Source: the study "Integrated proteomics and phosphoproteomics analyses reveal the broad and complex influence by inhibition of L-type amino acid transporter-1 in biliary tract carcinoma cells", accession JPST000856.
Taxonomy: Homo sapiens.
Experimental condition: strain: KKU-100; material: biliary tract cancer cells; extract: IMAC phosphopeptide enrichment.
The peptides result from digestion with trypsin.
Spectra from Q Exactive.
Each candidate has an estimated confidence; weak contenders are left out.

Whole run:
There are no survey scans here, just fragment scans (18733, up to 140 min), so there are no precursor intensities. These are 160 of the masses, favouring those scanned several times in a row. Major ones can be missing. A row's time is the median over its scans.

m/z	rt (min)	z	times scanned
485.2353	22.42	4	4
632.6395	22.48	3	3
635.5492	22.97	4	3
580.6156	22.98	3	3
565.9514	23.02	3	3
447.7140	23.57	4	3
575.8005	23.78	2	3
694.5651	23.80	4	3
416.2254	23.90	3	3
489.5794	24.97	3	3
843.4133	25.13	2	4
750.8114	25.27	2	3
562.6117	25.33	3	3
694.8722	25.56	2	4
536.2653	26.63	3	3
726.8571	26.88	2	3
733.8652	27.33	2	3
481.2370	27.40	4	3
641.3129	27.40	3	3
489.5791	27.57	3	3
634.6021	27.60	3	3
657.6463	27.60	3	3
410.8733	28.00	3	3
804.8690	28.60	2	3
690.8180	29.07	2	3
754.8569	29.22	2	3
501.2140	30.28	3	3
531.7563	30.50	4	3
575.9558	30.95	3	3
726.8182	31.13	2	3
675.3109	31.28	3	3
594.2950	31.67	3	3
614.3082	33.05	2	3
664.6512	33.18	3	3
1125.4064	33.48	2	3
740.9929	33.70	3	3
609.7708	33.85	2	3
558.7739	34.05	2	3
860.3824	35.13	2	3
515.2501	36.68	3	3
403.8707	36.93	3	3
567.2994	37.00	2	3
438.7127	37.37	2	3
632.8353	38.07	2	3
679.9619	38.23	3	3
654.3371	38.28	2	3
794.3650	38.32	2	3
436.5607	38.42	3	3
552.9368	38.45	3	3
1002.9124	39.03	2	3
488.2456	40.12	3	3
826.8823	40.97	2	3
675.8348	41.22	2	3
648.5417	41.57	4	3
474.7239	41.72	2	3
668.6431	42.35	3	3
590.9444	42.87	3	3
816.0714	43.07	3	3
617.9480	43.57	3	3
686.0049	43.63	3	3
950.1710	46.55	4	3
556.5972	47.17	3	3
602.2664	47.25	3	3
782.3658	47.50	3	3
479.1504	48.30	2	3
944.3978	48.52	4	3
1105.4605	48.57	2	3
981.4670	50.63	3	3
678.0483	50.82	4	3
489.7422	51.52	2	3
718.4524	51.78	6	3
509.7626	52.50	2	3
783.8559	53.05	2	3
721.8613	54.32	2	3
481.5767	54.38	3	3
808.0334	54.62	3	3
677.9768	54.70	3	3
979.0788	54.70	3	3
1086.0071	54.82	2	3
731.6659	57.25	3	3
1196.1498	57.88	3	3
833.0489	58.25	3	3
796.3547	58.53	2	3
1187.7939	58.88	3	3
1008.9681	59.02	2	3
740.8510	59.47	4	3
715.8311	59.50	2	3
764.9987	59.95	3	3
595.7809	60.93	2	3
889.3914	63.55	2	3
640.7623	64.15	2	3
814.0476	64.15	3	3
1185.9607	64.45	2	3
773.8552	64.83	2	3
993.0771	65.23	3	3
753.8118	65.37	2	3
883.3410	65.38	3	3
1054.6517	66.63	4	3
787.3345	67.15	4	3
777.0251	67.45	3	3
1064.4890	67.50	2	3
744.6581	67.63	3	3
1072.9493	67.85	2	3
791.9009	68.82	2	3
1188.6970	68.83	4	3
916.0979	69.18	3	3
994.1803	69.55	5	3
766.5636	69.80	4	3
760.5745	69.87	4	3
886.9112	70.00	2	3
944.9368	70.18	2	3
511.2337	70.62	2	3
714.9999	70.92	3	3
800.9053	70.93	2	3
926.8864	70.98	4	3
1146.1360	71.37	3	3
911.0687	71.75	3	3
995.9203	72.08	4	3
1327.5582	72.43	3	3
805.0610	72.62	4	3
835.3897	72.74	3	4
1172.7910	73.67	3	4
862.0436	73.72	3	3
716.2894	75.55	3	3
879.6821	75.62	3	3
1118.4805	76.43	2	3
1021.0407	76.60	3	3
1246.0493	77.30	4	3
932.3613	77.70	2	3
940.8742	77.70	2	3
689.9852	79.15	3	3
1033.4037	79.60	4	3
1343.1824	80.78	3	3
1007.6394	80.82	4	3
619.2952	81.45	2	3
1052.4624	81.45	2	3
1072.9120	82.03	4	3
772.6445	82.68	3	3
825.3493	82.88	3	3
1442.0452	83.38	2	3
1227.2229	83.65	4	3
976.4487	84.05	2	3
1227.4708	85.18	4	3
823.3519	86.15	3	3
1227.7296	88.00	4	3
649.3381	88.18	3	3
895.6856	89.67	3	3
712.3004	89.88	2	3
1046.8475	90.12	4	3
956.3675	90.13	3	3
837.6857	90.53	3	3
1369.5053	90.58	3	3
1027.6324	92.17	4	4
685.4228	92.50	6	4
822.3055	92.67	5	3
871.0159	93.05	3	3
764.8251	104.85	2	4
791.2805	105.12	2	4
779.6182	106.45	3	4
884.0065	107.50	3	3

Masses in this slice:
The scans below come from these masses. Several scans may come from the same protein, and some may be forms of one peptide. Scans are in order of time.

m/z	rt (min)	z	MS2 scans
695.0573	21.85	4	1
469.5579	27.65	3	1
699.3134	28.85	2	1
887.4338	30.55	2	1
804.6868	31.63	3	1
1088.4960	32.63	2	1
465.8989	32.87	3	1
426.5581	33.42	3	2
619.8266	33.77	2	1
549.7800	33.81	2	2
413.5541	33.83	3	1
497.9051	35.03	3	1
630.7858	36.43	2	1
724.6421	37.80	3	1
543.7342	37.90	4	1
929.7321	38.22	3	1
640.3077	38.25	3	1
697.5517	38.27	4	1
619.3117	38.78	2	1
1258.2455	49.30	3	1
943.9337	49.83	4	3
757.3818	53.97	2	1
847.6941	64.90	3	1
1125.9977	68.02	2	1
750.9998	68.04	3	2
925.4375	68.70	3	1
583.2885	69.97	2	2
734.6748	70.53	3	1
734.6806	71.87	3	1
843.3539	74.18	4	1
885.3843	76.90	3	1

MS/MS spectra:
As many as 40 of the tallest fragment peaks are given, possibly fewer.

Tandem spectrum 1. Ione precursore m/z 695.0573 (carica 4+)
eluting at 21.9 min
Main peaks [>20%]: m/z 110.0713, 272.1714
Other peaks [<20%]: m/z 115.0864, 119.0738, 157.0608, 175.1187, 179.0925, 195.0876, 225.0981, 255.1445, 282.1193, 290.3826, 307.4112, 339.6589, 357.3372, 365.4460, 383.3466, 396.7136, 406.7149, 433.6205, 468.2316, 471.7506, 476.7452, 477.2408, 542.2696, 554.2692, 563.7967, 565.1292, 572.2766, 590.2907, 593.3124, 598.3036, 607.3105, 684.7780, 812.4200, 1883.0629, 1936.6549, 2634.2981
Peaks accounted for:
175.12	y1
272.17	y2
812.42	b5
406.71	b5++
563.80	b9++
607.31	b10++
255.14	y2-NH3
572.28	y6-H3PO4
476.75	b7-H2O++
477.24	b7-NH3++
598.30	b10-H2O++
195.09	HG internal
225.10	SH internal
282.12	GSH internal
110.07	imm H
Sequence: [TMT6plex]-RSHSDASVGSHSSTESEHGSSS[Phospho]PR, 30%; [TMT6plex]-RSHSDAS[Phospho]VGSHSSTESEHGSSSPR, 15%; [TMT6plex]-RSHSDASVGSHSSTES[Phospho]EHGSSSPR, 10%; [TMT6plex]-RSHSDASVGSHS[Phospho]STESEHGSSSPR, 10%; another sequence or form, 35%
These differ only in where the modification sits.

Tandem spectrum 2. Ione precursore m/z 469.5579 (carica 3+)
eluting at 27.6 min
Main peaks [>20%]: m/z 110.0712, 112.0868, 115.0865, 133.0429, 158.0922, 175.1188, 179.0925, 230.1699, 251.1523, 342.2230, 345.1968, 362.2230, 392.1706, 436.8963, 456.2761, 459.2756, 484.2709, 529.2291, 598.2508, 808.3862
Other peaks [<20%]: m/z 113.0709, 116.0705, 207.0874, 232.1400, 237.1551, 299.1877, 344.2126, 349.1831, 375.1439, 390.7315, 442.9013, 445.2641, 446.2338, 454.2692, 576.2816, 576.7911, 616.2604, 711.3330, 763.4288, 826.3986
Peaks accounted for:
175.12	y1
232.14	y2
392.17	y3
529.23	y4
345.20	b1
251.15	b2++
158.09	y1-NH3
375.14	y3-NH3
598.25	y5-H3PO4
711.33	y6-H3PO4
808.39	y7-H3PO4
484.27	b2-NH3
390.73	b5-H3PO4++
436.90	p-H3PO4+++
110.07	imm H
112.09	imm R-NH3
133.04	imm C(cam)
230.17	cleaved tag
Sequence: [TMT6plex]-DRPLS[Phospho]HC[Carbamidomethyl]GR, 99%

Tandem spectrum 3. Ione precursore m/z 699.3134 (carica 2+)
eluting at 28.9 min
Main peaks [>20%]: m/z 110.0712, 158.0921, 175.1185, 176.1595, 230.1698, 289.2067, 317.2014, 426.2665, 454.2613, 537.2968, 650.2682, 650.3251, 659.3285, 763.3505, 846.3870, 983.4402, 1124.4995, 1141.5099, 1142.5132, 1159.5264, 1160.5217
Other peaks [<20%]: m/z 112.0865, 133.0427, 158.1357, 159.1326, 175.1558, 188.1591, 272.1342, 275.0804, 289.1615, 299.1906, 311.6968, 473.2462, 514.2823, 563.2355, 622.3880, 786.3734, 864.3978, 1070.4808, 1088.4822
Peaks accounted for:
175.12	y1
289.16	y3
563.24	y6
650.27	y7
763.35	y8
317.20	b1
454.26	b2
158.09	y1-NH3
272.13	y3-NH3
846.39	y9-H3PO4
983.44	y10-H3PO4
537.30	b3-H3PO4
289.21	a1
426.27	a2
650.33	p-H3PO4++
275.08	GGC[Carbamidomethyl] internal
110.07	imm H
112.09	imm R-NH3
133.04	imm C(cam)
230.17	cleaved tag
Sequence: [TMT6plex]-SHT[Phospho]LSGGC[Carbamidomethyl]GGR, 99%

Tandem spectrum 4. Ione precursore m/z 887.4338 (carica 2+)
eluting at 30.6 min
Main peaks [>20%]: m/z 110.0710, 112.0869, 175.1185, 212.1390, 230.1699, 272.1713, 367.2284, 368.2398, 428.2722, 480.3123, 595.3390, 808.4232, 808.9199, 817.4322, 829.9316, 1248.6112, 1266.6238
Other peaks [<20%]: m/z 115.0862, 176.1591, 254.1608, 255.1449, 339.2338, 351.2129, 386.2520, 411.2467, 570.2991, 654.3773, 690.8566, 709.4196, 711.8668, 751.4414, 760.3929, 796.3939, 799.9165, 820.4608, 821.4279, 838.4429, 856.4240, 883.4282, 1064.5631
Peaks accounted for:
175.12	y1
272.17	y2
428.27	y3
856.42	y7
367.23	b1
480.31	b2
595.34	b3
751.44	b4
254.16	y2-H2O
255.14	y2-NH3
411.25	y3-NH3
820.46	b5-H3PO4
1248.61	b9-H3PO4
339.23	a1
838.44	p-H3PO4++
110.07	imm H
112.09	imm R-NH3
230.17	cleaved tag
Sequence: [TMT6plex]-HLDRS[Phospho]PESDRPR, 85%; [TMT6plex]-HLDRSPES[Phospho]DRPR, 10%
These differ only in where the modification sits.

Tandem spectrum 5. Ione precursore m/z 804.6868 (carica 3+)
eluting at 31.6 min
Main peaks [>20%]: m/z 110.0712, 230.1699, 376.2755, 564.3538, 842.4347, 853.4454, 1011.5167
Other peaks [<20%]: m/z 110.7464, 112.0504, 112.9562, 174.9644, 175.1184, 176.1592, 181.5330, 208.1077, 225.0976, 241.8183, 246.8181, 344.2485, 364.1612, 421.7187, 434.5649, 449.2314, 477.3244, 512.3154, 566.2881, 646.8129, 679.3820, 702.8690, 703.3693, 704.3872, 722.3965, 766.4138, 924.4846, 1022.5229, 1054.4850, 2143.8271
Peaks accounted for:
376.28	y1
477.32	y2
564.35	y3
679.38	y4
766.41	y5
853.45	y6
924.48	y7
1011.52	y8
704.39	b5
512.32	b3-H2O
225.10	HS internal
364.16	PEH internal
110.07	imm H
230.17	cleaved tag
Sequence: [TMT6plex]-RGSSSS[Phospho]S[Phospho]PEHSASSDSTK[TMT6plex], 65%; [TMT6plex]-RGS[Phospho]SSSS[Phospho]PEHSASSDSTK[TMT6plex], 5%; another sequence or form, 30%
These differ only in where the modification sits.

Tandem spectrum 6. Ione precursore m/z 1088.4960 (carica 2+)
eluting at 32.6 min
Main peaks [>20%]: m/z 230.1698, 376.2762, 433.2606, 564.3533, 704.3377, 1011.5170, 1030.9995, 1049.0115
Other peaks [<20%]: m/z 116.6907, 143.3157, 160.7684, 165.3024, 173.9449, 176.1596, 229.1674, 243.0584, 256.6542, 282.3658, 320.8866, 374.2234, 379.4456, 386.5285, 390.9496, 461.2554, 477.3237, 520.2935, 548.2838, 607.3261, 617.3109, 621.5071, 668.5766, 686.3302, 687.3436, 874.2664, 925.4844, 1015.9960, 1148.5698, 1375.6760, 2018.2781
Peaks accounted for:
376.28	y1
477.32	y2
564.35	y3
1011.52	y8
1148.57	y9
374.22	b2
461.26	b3
548.28	b4
617.31	b5-H2O
704.34	b6-H3PO4
433.26	a3
520.29	a4
230.17	cleaved tag
Sequence: [TMT6plex]-GSSSSS[Phospho]PEHSASSDSTK[TMT6plex], 75%; [TMT6plex]-GSSSS[Phospho]SPEHSASSDSTK[TMT6plex], 25%
These differ only in where the modification sits.

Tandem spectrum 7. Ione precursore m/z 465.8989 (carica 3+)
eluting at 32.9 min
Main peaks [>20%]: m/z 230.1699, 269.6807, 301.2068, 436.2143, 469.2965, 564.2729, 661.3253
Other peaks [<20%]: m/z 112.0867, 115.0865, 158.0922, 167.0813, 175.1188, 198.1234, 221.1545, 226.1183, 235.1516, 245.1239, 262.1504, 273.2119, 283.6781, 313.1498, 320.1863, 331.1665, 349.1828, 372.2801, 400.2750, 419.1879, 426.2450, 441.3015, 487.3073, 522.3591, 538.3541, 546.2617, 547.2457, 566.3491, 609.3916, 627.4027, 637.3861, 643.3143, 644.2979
Peaks accounted for:
175.12	y1
262.15	y2
349.18	y3
436.21	y4
564.27	y5
661.33	y6
331.17	y6++
301.21	b1
400.28	b2
158.09	y1-NH3
245.12	y2-NH3
419.19	y4-NH3
546.26	y5-H2O
547.25	y5-NH3
643.31	y6-H2O
644.30	y6-NH3
469.30	b3-H3PO4
566.35	b4-H3PO4
637.39	b5-H3PO4
273.21	a1
372.28	a2
198.12	PQ-CO internal
226.12	PQ internal
313.15	PQS internal
112.09	imm R-NH3
230.17	cleaved tag
Sequence: [TMT6plex]-AVS[Phospho]PAPQSSSR, 99%

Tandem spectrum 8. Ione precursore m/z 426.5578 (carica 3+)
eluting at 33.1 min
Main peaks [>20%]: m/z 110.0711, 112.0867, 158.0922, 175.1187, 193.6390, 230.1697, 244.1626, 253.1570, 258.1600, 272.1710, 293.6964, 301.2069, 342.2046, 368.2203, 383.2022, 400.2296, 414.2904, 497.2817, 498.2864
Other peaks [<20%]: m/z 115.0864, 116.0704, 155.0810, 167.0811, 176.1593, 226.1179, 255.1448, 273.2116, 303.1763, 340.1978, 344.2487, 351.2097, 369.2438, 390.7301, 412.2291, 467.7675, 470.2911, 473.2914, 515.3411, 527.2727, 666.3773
Peaks accounted for:
175.12	y1
303.18	y3
400.23	y4
497.28	y5
193.64	b1++
258.16	b2++
158.09	y1-NH3
383.20	y4-NH3
498.29	b2-NH3
342.20	b4-H3PO4++
390.73	b5-H3PO4++
467.77	b7-H3PO4++
155.08	PG internal
226.12	PGA internal
112.09	imm R-NH3
230.17	cleaved tag
Sequence: [TMT6plex]-REVS[Phospho]PPGAR, 99%

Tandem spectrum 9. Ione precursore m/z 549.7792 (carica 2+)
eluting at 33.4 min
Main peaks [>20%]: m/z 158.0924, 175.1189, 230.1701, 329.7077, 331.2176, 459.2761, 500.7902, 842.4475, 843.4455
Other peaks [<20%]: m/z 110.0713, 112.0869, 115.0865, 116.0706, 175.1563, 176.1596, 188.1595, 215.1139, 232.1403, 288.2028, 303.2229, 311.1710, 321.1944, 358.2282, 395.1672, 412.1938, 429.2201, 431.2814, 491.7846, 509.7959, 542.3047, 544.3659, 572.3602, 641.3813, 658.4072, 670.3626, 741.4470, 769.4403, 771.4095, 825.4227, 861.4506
Peaks accounted for:
175.12	y1
232.14	y2
331.22	b1
459.28	b2
572.36	b3
158.09	y1-NH3
215.11	y2-NH3
429.22	y4-H3PO4
542.30	y5-H3PO4
670.36	y6-H3PO4
641.38	b4-H3PO4
769.44	b5-H3PO4
303.22	a1
431.28	a2
544.37	a3
500.79	p-H3PO4++
112.09	imm R-NH3
230.17	cleaved tag
Sequence: [TMT6plex]-TQLS[Phospho]QGR, 99%

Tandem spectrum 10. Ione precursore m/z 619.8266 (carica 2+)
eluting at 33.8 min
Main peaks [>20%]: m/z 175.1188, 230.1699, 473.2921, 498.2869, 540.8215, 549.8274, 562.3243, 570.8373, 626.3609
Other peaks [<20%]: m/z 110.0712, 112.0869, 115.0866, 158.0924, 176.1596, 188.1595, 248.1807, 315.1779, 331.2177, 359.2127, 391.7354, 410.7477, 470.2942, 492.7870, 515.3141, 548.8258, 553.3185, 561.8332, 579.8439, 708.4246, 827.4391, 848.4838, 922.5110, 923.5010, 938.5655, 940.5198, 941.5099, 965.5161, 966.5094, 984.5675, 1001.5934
Peaks accounted for:
175.12	y1
359.21	b1
515.31	b2
158.09	y1-NH3
626.36	y6-H3PO4
391.74	y7-H3PO4++
498.29	b2-NH3
708.42	b4-NH3
331.22	a1
570.84	p-H3PO4++
112.09	imm R-NH3
230.17	cleaved tag
Sequence: [TMT6plex]-ERPLSAT[Phospho]R, 55%; [TMT6plex]-ERPLS[Phospho]ATR, 35%
These differ only in where the modification sits.

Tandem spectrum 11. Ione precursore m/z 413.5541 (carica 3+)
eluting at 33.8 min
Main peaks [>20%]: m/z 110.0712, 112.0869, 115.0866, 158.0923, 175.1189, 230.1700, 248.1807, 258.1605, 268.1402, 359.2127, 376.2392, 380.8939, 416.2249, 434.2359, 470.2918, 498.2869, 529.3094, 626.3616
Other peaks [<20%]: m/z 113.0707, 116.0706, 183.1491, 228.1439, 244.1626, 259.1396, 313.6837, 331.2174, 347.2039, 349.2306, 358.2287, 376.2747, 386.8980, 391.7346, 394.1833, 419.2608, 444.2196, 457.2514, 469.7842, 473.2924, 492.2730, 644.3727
Peaks accounted for:
175.12	y1
347.20	y3
359.21	b1
258.16	b2++
158.09	y1-NH3
259.14	y2-NH3
416.22	y4-H3PO4
529.31	y5-H3PO4
626.36	y6-H3PO4
313.68	y6-H3PO4++
391.73	y7-H3PO4++
498.29	b2-NH3
331.22	a1
380.89	p-H3PO4+++
112.09	imm R-NH3
230.17	cleaved tag
Sequence: [TMT6plex]-ERPLS[Phospho]ATR, 99%

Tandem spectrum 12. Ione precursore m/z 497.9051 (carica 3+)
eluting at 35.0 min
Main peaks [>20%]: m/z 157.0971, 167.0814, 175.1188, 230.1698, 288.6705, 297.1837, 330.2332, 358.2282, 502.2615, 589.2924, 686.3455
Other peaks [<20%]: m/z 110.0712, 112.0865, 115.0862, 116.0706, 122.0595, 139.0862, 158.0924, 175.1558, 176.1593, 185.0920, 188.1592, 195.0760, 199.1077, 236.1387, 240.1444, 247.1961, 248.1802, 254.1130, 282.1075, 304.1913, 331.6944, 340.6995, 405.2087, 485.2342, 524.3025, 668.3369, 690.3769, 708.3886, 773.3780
Peaks accounted for:
175.12	y1
405.21	y3
502.26	y4
589.29	y5
686.35	y6
773.38	y7
358.23	b1
158.09	y1-NH3
485.23	y4-NH3
668.34	y6-H2O
524.30	b3-H3PO4
708.39	b5-H3PO4
330.23	a1
157.10	PS-CO internal
167.08	PS-H2O internal
185.09	PS internal
199.11	PT internal
112.09	imm R-NH3
230.17	cleaved tag
Sequence: [TMT6plex]-QPS[Phospho]PSPSPTER, 90%; [TMT6plex]-QPSPS[Phospho]PSPTER, 5%
These differ only in where the modification sits.

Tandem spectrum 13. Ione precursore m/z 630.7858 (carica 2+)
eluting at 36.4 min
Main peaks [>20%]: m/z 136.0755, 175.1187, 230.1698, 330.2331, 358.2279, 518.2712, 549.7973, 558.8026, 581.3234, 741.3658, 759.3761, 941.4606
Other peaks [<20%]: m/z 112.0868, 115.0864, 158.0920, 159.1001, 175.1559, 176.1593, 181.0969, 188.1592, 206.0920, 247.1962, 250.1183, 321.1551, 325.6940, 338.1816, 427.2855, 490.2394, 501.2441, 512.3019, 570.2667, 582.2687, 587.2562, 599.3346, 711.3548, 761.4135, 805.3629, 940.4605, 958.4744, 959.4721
Peaks accounted for:
175.12	y1
338.18	y2
582.27	y4
358.23	b1
512.30	b3
158.09	y1-NH3
321.16	y2-NH3
518.27	y4-CH4SO
805.36	y7-H3PO4
581.32	b4-H3PO4
330.23	a1
427.29	a2
112.09	imm R-NH3
136.08	imm Y
230.17	cleaved tag
Sequence: [TMT6plex]-QPGS[Phospho]PM[Oxidation]YR, 99%

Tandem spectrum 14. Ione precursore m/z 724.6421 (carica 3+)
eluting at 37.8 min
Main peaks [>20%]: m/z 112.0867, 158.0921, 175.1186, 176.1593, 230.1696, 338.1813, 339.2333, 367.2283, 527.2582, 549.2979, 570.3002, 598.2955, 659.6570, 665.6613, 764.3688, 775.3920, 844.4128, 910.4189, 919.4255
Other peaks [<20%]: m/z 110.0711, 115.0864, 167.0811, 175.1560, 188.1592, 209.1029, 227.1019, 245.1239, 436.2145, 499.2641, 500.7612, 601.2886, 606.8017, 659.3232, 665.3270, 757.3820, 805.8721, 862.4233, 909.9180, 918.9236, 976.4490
Peaks accounted for:
175.12	y1
436.21	y4
549.30	y5
775.39	y7
367.23	b1
527.26	b2
598.30	b3
158.09	y1-NH3
245.12	y2-NH3
757.38	y7-H2O
844.41	y8-H3PO4
500.76	y9-H3PO4++
606.80	y11-H3PO4++
764.37	b5-H3PO4
976.45	b7-H3PO4
339.23	a1
499.26	a2
570.30	a3
227.10	PE internal
110.07	imm H
112.09	imm R-NH3
230.17	cleaved tag
Sequence: [TMT6plex]-HC[Carbamidomethyl]APS[Phospho]PDRS[Phospho]PELSSSR, 99%

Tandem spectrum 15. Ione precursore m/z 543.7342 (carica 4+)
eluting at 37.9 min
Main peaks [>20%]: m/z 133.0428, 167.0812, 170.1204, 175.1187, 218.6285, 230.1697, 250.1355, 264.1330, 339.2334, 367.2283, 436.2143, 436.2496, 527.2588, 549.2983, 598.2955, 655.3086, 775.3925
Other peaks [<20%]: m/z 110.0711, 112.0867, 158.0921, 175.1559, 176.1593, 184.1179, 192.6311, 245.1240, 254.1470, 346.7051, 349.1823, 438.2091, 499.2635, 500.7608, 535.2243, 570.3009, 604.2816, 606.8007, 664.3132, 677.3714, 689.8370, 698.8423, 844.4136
Same neutral mass as scan 14, at another charge and at about the same time. Recurring here: that scan's b1, b2, b3, y1, y4, y5 and y7.
Peaks accounted for:
175.12	y1
349.18	y3
436.21	y4
549.30	y5
775.39	y7
367.23	b1
184.12	b1++
527.26	b2
264.13	b2++
598.30	b3
158.09	y1-NH3
245.12	y2-NH3
844.41	y8-H3PO4
500.76	y9-H3PO4++
606.80	y11-H3PO4++
339.23	a1
499.26	a2
570.30	a3
110.07	imm H
112.09	imm R-NH3
133.04	imm C(cam)
230.17	cleaved tag
Sequence: [TMT6plex]-HC[Carbamidomethyl]APS[Phospho]PDRS[Phospho]PELSSSR, 99%

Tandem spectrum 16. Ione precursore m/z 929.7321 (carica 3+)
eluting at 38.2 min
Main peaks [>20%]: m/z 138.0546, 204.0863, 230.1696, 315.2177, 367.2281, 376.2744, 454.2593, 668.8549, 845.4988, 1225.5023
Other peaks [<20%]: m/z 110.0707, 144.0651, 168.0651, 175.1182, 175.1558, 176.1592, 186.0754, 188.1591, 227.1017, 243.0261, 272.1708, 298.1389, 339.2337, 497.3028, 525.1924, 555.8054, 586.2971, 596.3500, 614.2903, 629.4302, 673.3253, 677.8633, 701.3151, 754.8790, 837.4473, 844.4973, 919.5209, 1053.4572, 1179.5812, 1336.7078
Peaks accounted for:
376.27	y1
629.43	y3
315.22	y3++
845.50	y5
367.23	b1
454.26	b2
614.29	b3
339.23	a1
586.30	a3
298.14	PEA internal
110.07	imm H
230.17	cleaved tag
Sequence: [TMT6plex]-HSC[Carbamidomethyl]S[Phospho]PM[Oxidation]GDGDPEAM[Oxidation]EESPRK[TMT6plex], 60%; [TMT6plex]-HSC[Carbamidomethyl]SPM[Oxidation]GDGDPEAM[Oxidation]EES[Phospho]PRK[TMT6plex], 30%
These differ only in where the modification sits.

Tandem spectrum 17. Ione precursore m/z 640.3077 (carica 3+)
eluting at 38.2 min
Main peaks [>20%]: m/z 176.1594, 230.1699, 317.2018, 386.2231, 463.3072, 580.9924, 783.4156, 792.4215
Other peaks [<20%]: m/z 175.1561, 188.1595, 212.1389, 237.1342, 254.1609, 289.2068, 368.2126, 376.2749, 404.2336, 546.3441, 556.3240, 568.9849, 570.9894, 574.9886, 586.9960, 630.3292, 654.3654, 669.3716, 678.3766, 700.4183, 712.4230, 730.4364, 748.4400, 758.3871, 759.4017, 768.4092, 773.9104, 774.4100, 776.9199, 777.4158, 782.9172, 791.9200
Peaks accounted for:
376.27	y1
463.31	y2
317.20	b1
404.23	b2
630.33	b4
758.39	b5
546.34	y3-H3PO4
386.22	b2-H2O
289.21	a1
230.17	cleaved tag
Sequence: [TMT6plex]-SSPEQPRPS[Phospho]T[Phospho]SK[TMT6plex], 60%; [TMT6plex]-SS[Phospho]PEQPRPST[Phospho]SK[TMT6plex], 20%; [TMT6plex]-SSPEQPRPS[Phospho]TS[Phospho]K[TMT6plex], 5%; [TMT6plex]-SS[Phospho]PEQPRPS[Phospho]TSK[TMT6plex], 5%
These differ only in where the modification sits.

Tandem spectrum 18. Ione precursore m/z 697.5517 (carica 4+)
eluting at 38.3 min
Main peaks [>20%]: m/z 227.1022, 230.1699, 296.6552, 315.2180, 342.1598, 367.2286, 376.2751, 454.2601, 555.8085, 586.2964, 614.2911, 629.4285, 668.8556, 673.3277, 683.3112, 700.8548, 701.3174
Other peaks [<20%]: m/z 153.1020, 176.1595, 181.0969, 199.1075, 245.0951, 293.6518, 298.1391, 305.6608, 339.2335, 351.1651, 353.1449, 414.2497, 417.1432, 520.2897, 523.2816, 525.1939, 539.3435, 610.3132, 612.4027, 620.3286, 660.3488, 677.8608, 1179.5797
Peaks accounted for:
376.28	y1
629.43	y3
315.22	y3++
367.23	b1
454.26	b2
614.29	b3
701.32	b4
351.17	b4++
612.40	y3-NH3
414.25	y5-H3PO4++
700.85	y10-H3PO4++
683.31	b4-H2O
342.16	b4-H2O++
339.23	a1
586.30	a3
673.33	a4
199.11	PE-CO internal
227.10	PE internal
245.10	PM[Oxidation] internal
298.14	PEA internal
417.14	PM[Oxidation]GD internal
230.17	cleaved tag
Sequence: [TMT6plex]-HSC[Carbamidomethyl]SPM[Oxidation]GDGDPEAM[Oxidation]EES[Phospho]PRK[TMT6plex], 90%

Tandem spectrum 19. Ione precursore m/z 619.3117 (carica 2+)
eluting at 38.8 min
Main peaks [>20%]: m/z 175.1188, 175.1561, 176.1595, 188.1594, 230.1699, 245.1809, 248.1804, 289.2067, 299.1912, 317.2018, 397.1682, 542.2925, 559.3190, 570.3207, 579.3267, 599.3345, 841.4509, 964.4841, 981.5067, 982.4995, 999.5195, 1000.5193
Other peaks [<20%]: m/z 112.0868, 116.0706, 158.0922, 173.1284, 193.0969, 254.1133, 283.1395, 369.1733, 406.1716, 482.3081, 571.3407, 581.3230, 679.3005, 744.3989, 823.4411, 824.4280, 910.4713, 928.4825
Peaks accounted for:
175.12	y1
559.32	y5
744.40	y7
841.45	y8
397.17	b1
679.30	b4
158.09	y1-NH3
542.29	y5-NH3
823.44	y8-H2O
824.43	y8-NH3
581.32	b4-H3PO4
369.17	a1
570.32	p-H3PO4++
283.14	PGQ internal
112.09	imm R-NH3
230.17	cleaved tag
Sequence: [TMT6plex]-S[Phospho]PGQPSSLR, 99%

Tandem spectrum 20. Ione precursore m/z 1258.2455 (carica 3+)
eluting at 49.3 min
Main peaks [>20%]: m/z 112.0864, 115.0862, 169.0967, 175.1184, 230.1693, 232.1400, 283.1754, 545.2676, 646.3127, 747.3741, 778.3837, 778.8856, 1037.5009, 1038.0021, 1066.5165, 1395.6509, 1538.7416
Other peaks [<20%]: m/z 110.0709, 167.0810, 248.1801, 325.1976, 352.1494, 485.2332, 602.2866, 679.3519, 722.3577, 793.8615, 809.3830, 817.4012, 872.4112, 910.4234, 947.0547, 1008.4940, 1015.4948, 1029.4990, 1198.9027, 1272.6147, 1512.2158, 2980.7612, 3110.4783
Peaks accounted for:
175.12	y1
232.14	y2
545.27	y5
646.31	y6
872.41	y8
485.23	y9++
1066.52	y10
1395.65	y13
1037.50	y19++
352.15	b3-CH4SO
747.37	b7-CH4SO
325.20	PAR internal
679.35	PARPQE internal
722.36	PRPQQD internal
112.09	imm R-NH3
Sequence: [Acetyl]-M[Oxidation]EPAPARS[Phospho]PRPQQDPARPQEPTMPPPETPSEGR, 90%

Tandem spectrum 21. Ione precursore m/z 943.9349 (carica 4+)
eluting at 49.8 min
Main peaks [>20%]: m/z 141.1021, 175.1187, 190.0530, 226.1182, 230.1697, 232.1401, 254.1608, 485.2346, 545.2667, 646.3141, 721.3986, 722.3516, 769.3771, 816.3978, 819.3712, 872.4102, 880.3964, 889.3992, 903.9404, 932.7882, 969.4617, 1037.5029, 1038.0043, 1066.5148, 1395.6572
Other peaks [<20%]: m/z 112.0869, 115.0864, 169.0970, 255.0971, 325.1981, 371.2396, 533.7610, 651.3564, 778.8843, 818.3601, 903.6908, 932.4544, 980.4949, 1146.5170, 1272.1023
The same neutral mass as scan 20, at another charge. Recurring here: scan 20's y2, y5, y6, y8, y9++, y10, y13 and y19++.
Peaks accounted for:
175.12	y1
232.14	y2
545.27	y5
646.31	y6
872.41	y8
969.46	y9
485.23	y9++
1066.51	y10
533.76	y10++
1395.66	y13
1037.50	y19++
932.45	y25+++
190.05	b1
255.10	b2-CH4SO
880.40	b8-H3PO4
141.10	PA-CO internal
169.10	PA internal
226.12	PQ internal
254.16	PR internal
325.20	PAR internal
112.09	imm R-NH3
932.79	y25+++ isotope
1038.00	y19++ isotope
Sequence: [Acetyl]-M[Oxidation]EPAPARS[Phospho]PRPQQDPARPQEPTMPPPETPSEGR, 90%

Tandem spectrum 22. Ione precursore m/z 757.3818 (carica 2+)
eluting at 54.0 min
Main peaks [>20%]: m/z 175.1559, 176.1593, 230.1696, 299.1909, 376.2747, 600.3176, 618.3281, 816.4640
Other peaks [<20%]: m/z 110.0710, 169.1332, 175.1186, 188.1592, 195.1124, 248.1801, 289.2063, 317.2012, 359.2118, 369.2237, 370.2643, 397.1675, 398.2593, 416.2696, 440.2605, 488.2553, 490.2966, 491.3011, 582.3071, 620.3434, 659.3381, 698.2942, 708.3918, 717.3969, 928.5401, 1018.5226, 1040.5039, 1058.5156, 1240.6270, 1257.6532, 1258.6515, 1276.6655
Peaks accounted for:
376.27	y1
491.30	y2
620.34	y3
816.46	y5
1018.52	y7
397.17	b1
698.29	b4
398.26	b2-H3PO4
600.32	b4-H3PO4
1040.50	b8-H3PO4
708.39	p-H3PO4++
230.17	cleaved tag
Sequence: [TMT6plex]-S[Phospho]VSDPVEDK[TMT6plex], 85%; [TMT6plex]-SVS[Phospho]DPVEDK[TMT6plex], 15%
These differ only in where the modification sits.

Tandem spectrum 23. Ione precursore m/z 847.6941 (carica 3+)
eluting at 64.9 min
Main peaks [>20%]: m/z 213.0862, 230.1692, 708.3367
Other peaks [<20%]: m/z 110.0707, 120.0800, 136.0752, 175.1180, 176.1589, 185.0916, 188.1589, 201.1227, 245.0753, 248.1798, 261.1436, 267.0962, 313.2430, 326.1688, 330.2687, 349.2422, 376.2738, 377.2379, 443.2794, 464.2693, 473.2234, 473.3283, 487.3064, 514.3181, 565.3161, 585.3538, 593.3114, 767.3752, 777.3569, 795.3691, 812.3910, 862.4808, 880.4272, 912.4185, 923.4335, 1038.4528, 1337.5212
Peaks accounted for:
261.14	y2
473.22	y4
377.24	b1
464.27	b2
593.31	b3
708.34	b4
795.37	b5
923.43	b6
1038.45	b7
777.36	b5-H2O
1337.52	b10-H3PO4
912.42	b12-H3PO4++
349.24	a1
565.32	a3
767.38	a5
326.17	PDL internal
120.08	imm F
230.17	cleaved tag
Sequence: [TMT6plex]-FSEDSQDS[Phospho]DDEK[TMT6plex]M[Oxidation]PDLE, 99%

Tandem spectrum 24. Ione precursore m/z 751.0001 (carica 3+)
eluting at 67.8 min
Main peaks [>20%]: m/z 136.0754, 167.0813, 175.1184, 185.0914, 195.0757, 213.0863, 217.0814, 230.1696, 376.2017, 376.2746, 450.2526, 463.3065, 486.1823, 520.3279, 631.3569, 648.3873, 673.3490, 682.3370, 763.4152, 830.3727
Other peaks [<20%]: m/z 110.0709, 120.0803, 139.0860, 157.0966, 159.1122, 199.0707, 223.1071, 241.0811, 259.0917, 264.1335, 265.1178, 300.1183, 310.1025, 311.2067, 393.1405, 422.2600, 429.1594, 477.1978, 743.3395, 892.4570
Peaks accounted for:
376.27	y1
463.31	y2
520.33	y3
648.39	y4
763.42	y5
892.46	y6
631.36	y4-NH3
213.09	b2-H2O
429.16	b4-H3PO4
486.18	b5-H3PO4
157.10	GV internal
167.08	PS-H2O internal
185.09	PS internal
199.07	TD-H2O internal
217.08	TD internal
241.08	EE-H2O internal
259.09	EE internal
477.20	PSYE internal
136.08	imm Y
230.17	cleaved tag
Sequence: [Acetyl]-STDT[Phospho]GVSLPSYEEDQGSK[TMT6plex], 25%; [Acetyl]-S[Phospho]TDTGVSLPSYEEDQGSK[TMT6plex], 20%; [Acetyl]-ST[Phospho]DTGVSLPSYEEDQGSK[TMT6plex], 15%; [Acetyl]-STDTGVS[Phospho]LPSYEEDQGSK[TMT6plex], 10%; another sequence or form, 30%
These differ only in where the modification sits.

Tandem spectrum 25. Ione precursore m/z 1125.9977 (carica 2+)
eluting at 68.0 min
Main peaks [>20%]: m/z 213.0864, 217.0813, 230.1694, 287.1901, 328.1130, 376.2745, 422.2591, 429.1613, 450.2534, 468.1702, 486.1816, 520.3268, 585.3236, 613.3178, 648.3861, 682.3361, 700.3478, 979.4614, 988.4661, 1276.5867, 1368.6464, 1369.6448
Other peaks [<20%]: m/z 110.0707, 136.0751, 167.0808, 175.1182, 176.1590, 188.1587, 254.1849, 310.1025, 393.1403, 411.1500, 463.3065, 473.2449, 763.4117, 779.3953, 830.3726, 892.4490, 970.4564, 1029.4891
Peaks accounted for:
376.27	y1
463.31	y2
520.33	y3
648.39	y4
763.41	y5
892.45	y6
1368.65	y10
213.09	b2-H3PO4
328.11	b3-H3PO4
429.16	b4-H3PO4
486.18	b5-H3PO4
136.08	imm Y
230.17	cleaved tag
1369.64	y10 isotope
Sequence: [Acetyl]-S[Phospho]TDTGVSLPSYEEDQGSK[TMT6plex], 60%; [Acetyl]-ST[Phospho]DTGVSLPSYEEDQGSK[TMT6plex], 15%; [Acetyl]-STDTGVS[Phospho]LPSYEEDQGSK[TMT6plex], 15%; [Acetyl]-STDT[Phospho]GVSLPSYEEDQGSK[TMT6plex], 5%
These differ only in where the modification sits.

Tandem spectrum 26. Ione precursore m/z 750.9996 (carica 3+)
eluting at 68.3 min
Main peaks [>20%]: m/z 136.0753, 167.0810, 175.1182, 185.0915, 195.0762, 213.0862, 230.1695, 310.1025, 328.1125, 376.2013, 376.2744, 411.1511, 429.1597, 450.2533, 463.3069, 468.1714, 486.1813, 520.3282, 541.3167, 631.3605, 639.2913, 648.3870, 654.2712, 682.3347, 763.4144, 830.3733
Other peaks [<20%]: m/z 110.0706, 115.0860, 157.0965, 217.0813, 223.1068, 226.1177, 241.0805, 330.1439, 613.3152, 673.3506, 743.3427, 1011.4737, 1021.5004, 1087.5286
Peaks accounted for:
376.27	y1
463.31	y2
520.33	y3
648.39	y4
763.41	y5
1021.50	y7
631.36	y4-NH3
213.09	b2-H3PO4
328.11	b3-H3PO4
429.16	b4-H3PO4
486.18	b5-H3PO4
136.08	imm Y
230.17	cleaved tag
Sequence: [Acetyl]-ST[Phospho]DTGVSLPSYEEDQGSK[TMT6plex], 35%; [Acetyl]-S[Phospho]TDTGVSLPSYEEDQGSK[TMT6plex], 25%; [Acetyl]-STDT[Phospho]GVSLPSYEEDQGSK[TMT6plex], 15%; [Acetyl]-STDTGVS[Phospho]LPSYEEDQGSK[TMT6plex], 10%
These differ only in where the modification sits.

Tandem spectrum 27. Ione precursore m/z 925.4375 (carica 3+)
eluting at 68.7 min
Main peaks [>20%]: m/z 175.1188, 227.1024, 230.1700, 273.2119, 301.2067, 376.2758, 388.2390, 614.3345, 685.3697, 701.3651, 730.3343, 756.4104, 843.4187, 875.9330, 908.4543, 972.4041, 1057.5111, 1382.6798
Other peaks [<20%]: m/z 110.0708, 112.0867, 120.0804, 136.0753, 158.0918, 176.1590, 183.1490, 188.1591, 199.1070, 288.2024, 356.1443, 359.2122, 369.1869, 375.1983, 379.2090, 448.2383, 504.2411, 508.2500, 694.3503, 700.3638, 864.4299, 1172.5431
Peaks accounted for:
175.12	y1
375.20	y3
504.24	y4
730.33	y6
843.42	y7
1057.51	y9
1172.54	y10
1382.68	y12
875.93	y15++
301.21	b1
388.24	b2
614.33	b4
685.37	b5
756.41	b6
158.09	y1-NH3
273.21	a1
199.11	PE-CO internal
227.10	PE internal
356.14	PEE internal
369.19	PRD internal
694.35	PRDPID internal
112.09	imm R-NH3
230.17	cleaved tag
Sequence: [TMT6plex]-ASPEAAST[Phospho]PRDPIDVDLPEEAER, 80%; [TMT6plex]-ASPEAAS[Phospho]TPRDPIDVDLPEEAER, 20%
These differ only in where the modification sits.

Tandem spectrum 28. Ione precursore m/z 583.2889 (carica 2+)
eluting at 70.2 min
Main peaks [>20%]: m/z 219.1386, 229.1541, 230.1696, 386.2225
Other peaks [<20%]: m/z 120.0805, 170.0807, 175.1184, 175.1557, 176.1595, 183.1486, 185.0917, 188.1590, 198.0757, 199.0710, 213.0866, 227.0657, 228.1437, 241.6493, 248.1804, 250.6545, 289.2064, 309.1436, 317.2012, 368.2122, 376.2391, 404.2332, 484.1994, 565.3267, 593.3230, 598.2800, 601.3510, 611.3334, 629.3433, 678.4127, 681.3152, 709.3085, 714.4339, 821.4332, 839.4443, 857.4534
Peaks accounted for:
229.15	y2
317.20	b1
484.20	b2
709.31	b4
386.22	b2-H3PO4
611.33	b4-H3PO4
839.44	b6-H3PO4
289.21	a1
681.32	a4
185.09	DP-CO internal
213.09	DP internal
230.17	cleaved tag
Sequence: [TMT6plex]-SS[Phospho]PQLDPL, 98%

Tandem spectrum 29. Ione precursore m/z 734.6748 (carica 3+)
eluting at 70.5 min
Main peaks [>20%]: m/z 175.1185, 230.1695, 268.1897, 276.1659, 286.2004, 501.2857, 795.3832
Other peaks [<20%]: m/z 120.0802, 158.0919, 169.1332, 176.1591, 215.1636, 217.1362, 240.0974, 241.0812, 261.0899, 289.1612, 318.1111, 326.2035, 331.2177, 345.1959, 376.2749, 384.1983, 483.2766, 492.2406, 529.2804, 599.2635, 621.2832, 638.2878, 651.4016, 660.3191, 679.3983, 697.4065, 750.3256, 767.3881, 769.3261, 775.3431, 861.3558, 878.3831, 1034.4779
Peaks accounted for:
175.12	y1
276.17	y2
492.24	y4
621.28	y5
750.33	y6
878.38	y7
1034.48	y9
331.22	b1
599.26	b3
795.38	b5
158.09	y1-NH3
861.36	y7-NH3
501.29	b3-H3PO4
697.41	b5-H3PO4
767.39	a5
261.09	ME internal
318.11	MEG internal
230.17	cleaved tag
Sequence: [TMT6plex]-TST[Phospho]PVIMEGVQEETDTR, 65%; [TMT6plex]-TS[Phospho]TPVIMEGVQEETDTR, 35%
These differ only in where the modification sits.

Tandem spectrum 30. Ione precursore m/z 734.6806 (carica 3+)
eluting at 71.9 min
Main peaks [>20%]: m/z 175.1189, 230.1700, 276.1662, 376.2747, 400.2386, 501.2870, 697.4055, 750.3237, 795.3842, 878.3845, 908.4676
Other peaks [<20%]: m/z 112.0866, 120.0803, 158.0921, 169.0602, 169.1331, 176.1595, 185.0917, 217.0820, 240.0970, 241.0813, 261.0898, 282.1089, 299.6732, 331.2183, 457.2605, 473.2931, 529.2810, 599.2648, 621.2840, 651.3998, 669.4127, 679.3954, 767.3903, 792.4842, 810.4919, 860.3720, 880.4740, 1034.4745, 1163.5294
Peaks accounted for:
175.12	y1
276.17	y2
621.28	y5
750.32	y6
878.38	y7
1034.47	y9
331.22	b1
599.26	b3
795.38	b5
908.47	b6
158.09	y1-NH3
860.37	y7-H2O
400.24	b2-H3PO4
501.29	b3-H3PO4
697.41	b5-H3PO4
810.49	b6-H3PO4
767.39	a5
880.47	a6
217.08	TD internal
261.09	ME internal
112.09	imm R-NH3
230.17	cleaved tag
Sequence: [TMT6plex]-TS[Phospho]TPVIMEGVQEETDTR, 65%; [TMT6plex]-TST[Phospho]PVIMEGVQEETDTR, 35%
These differ only in where the modification sits.

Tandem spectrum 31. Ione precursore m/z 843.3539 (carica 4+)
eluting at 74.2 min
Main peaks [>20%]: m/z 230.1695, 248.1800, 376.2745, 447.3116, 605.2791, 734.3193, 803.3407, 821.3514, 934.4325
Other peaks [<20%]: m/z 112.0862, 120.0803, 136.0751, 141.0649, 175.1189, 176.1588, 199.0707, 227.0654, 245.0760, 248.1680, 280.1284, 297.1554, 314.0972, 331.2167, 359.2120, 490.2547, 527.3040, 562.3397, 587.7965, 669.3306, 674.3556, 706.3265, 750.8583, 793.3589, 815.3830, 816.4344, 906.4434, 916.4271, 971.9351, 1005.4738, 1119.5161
Peaks accounted for:
376.27	y1
447.31	y2
562.34	y3
359.21	b1
490.25	b2
605.28	b3
734.32	b4
821.35	b5
934.43	b6
1005.47	b7
1119.52	b8
587.80	y8-H3PO4++
803.34	b5-H2O
916.43	b6-H2O
331.22	a1
706.33	a4
793.36	a5
906.44	a6
227.07	DE-H2O internal
245.08	DE internal
112.09	imm R-NH3
136.08	imm Y
230.17	cleaved tag
Sequence: [TMT6plex]-EMDESLANLSEDEYY[Phospho]S[Phospho]EEERN[Deamidated]AK[TMT6plex], 85%; another sequence or form, 15%

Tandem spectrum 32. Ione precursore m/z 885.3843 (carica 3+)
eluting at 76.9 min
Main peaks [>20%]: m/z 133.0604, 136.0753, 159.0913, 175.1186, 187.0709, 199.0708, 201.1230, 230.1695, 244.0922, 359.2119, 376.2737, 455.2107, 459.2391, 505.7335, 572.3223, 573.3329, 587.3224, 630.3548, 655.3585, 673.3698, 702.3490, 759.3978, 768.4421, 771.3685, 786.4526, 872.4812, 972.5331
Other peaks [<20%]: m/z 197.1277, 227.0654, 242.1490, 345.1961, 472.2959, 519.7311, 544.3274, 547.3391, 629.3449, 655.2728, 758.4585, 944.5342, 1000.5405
Peaks accounted for:
175.12	y1
573.33	y5
630.35	y6
759.40	y7
872.48	y8
1000.54	y9
359.21	b1
472.30	b2
587.32	b3
702.35	b4
771.37	b5-H3PO4
230.17	cleaved tag
Sequence: [TMT6plex]-ELDDS[Phospho]SS[Phospho]ESSDLQLEGPSTLR, 20%; [TMT6plex]-ELDDS[Phospho]S[Phospho]SESSDLQLEGPSTLR, 15%; [TMT6plex]-ELDDS[Phospho]SSESS[Phospho]DLQLEGPSTLR, 15%; [TMT6plex]-ELDDS[Phospho]SSES[Phospho]SDLQLEGPSTLR, 15%; another sequence or form, 35%
These differ only in where the modification sits.

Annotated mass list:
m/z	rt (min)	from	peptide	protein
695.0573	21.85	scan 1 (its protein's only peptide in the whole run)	[TMT6plex]-RSHSDASVGSHSSTESEHGSSS[Phospho]PR (only a guess)	DNMBP, if the peptide is right (rests on one peptide)
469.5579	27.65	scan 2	[TMT6plex]-DRPLS[Phospho]HC[Carbamidomethyl]GR	IRS2
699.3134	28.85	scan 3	[TMT6plex]-SHT[Phospho]LSGGC[Carbamidomethyl]GGR	IRS2
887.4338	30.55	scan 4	[TMT6plex]-HLDRS[Phospho]PESDRPR (site uncertain)	RBM15
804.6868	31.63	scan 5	[TMT6plex]-RGSSSS[Phospho]S[Phospho]PEHSASSDSTK[TMT6plex] (uncertain)	USP36, if the peptide is right
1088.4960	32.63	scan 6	[TMT6plex]-GSSSSS[Phospho]PEHSASSDSTK[TMT6plex] (site uncertain)	USP36
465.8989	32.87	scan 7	[TMT6plex]-AVS[Phospho]PAPQSSSR	USP36
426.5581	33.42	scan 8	[TMT6plex]-REVS[Phospho]PPGAR	BOD1L1
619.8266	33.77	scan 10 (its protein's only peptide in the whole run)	[TMT6plex]-ERPLSAT[Phospho]R (site uncertain)	KATNIP (rests on one peptide)
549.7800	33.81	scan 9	[TMT6plex]-TQLS[Phospho]QGR	LSM14A
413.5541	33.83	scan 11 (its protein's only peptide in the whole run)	[TMT6plex]-ERPLS[Phospho]ATR	KATNIP (rests on one peptide)
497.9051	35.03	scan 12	[TMT6plex]-QPS[Phospho]PSPSPTER (site uncertain)	PML
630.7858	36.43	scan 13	[TMT6plex]-QPGS[Phospho]PM[Oxidation]YR	USP36
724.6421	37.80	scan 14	[TMT6plex]-HC[Carbamidomethyl]APS[Phospho]PDRS[Phospho]PELSSSR	RBM15
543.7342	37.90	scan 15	[TMT6plex]-HC[Carbamidomethyl]APS[Phospho]PDRS[Phospho]PELSSSR	RBM15
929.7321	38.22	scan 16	[TMT6plex]-HSC[Carbamidomethyl]S[Phospho]PM[Oxidation]GDGDPEAM[Oxidation]EESPRK[TMT6plex] (site uncertain)	USP36
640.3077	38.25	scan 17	[TMT6plex]-SSPEQPRPS[Phospho]T[Phospho]SK[TMT6plex] (site uncertain)	PML
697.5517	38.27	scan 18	[TMT6plex]-HSC[Carbamidomethyl]SPM[Oxidation]GDGDPEAM[Oxidation]EES[Phospho]PRK[TMT6plex]	USP36
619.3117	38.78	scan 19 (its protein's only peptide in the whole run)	[TMT6plex]-S[Phospho]PGQPSSLR	SZT2 (rests on one peptide)
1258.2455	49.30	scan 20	[Acetyl]-M[Oxidation]EPAPARS[Phospho]PRPQQDPARPQEPTMPPPETPSEGR	PML
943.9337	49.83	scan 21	[Acetyl]-M[Oxidation]EPAPARS[Phospho]PRPQQDPARPQEPTMPPPETPSEGR	PML
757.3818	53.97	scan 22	[TMT6plex]-S[Phospho]VSDPVEDK[TMT6plex] (site uncertain)	BOD1L1
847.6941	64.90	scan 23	[TMT6plex]-FSEDSQDS[Phospho]DDEK[TMT6plex]M[Oxidation]PDLE	a variant or close relative of PTGES3
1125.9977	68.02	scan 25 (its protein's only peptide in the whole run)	[Acetyl]-S[Phospho]TDTGVSLPSYEEDQGSK[TMT6plex] (site uncertain)	HIGD1A (rests on one peptide)
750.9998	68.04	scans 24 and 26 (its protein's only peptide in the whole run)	[Acetyl]-ST[Phospho]DTGVSLPSYEEDQGSK[TMT6plex] (site uncertain)	HIGD1A (rests on one peptide)
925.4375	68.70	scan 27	[TMT6plex]-ASPEAAST[Phospho]PRDPIDVDLPEEAER (site uncertain)	PML
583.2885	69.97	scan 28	[TMT6plex]-SS[Phospho]PQLDPL	LSM14A
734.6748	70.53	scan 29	[TMT6plex]-TST[Phospho]PVIMEGVQEETDTR (site uncertain)	BOD1L1
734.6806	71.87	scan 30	[TMT6plex]-TS[Phospho]TPVIMEGVQEETDTR (site uncertain)	BOD1L1
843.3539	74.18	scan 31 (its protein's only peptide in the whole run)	[TMT6plex]-EMDESLANLSEDEYY[Phospho]S[Phospho]EEERN[Deamidated]AK[TMT6plex]	KDM1A (rests on one peptide)
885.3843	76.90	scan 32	[TMT6plex]-ELDDS[Phospho]SS[Phospho]ESSDLQLEGPSTLR (only a guess)	PML, if the peptide is right

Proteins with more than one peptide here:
- Scans 2 and 3: 2 peptides of Insulin receptor substrate 2 (IRS2, Q9Y4H2). These scans cover residues 402-412 and 546-554 of its 1338 residues.
- Scans 4, 14 and 15: 2 peptides of RNA-binding protein 15 (RBM15, Q96T37). These scans cover residues 652-663 and 666-681 of its 977 residues.
- Scans 6, 7, 13, 16 and 18: 4 peptides of Ubiquitin carboxyl-terminal hydrolase 36 (USP36, Q9P275). These scans cover residues 609-625, 740-750, 868-875 and 936-955 of its 1123 residues. Scan 5 may belong here too.
- Scans 8, 22, 29 and 30: 3 peptides of Biorientation of chromosomes in cell division protein 1-like 1 (BOD1L1, Q8NFC6). These scans cover residues 658-674, 2973-2981 and 3026-3034 of its 3051 residues.
- Scans 9 and 28: 2 peptides of Protein LSM14 homolog A (LSM14A, Q8ND56). These scans cover residues 175-189 of its 463 residues.
- Scans 12, 17, 20, 21 and 27: 4 peptides of Protein PML (PML, P29590). These scans cover residues 1-44, 402-424 and 504-515 of its 882 residues. Scan 32 may belong here too.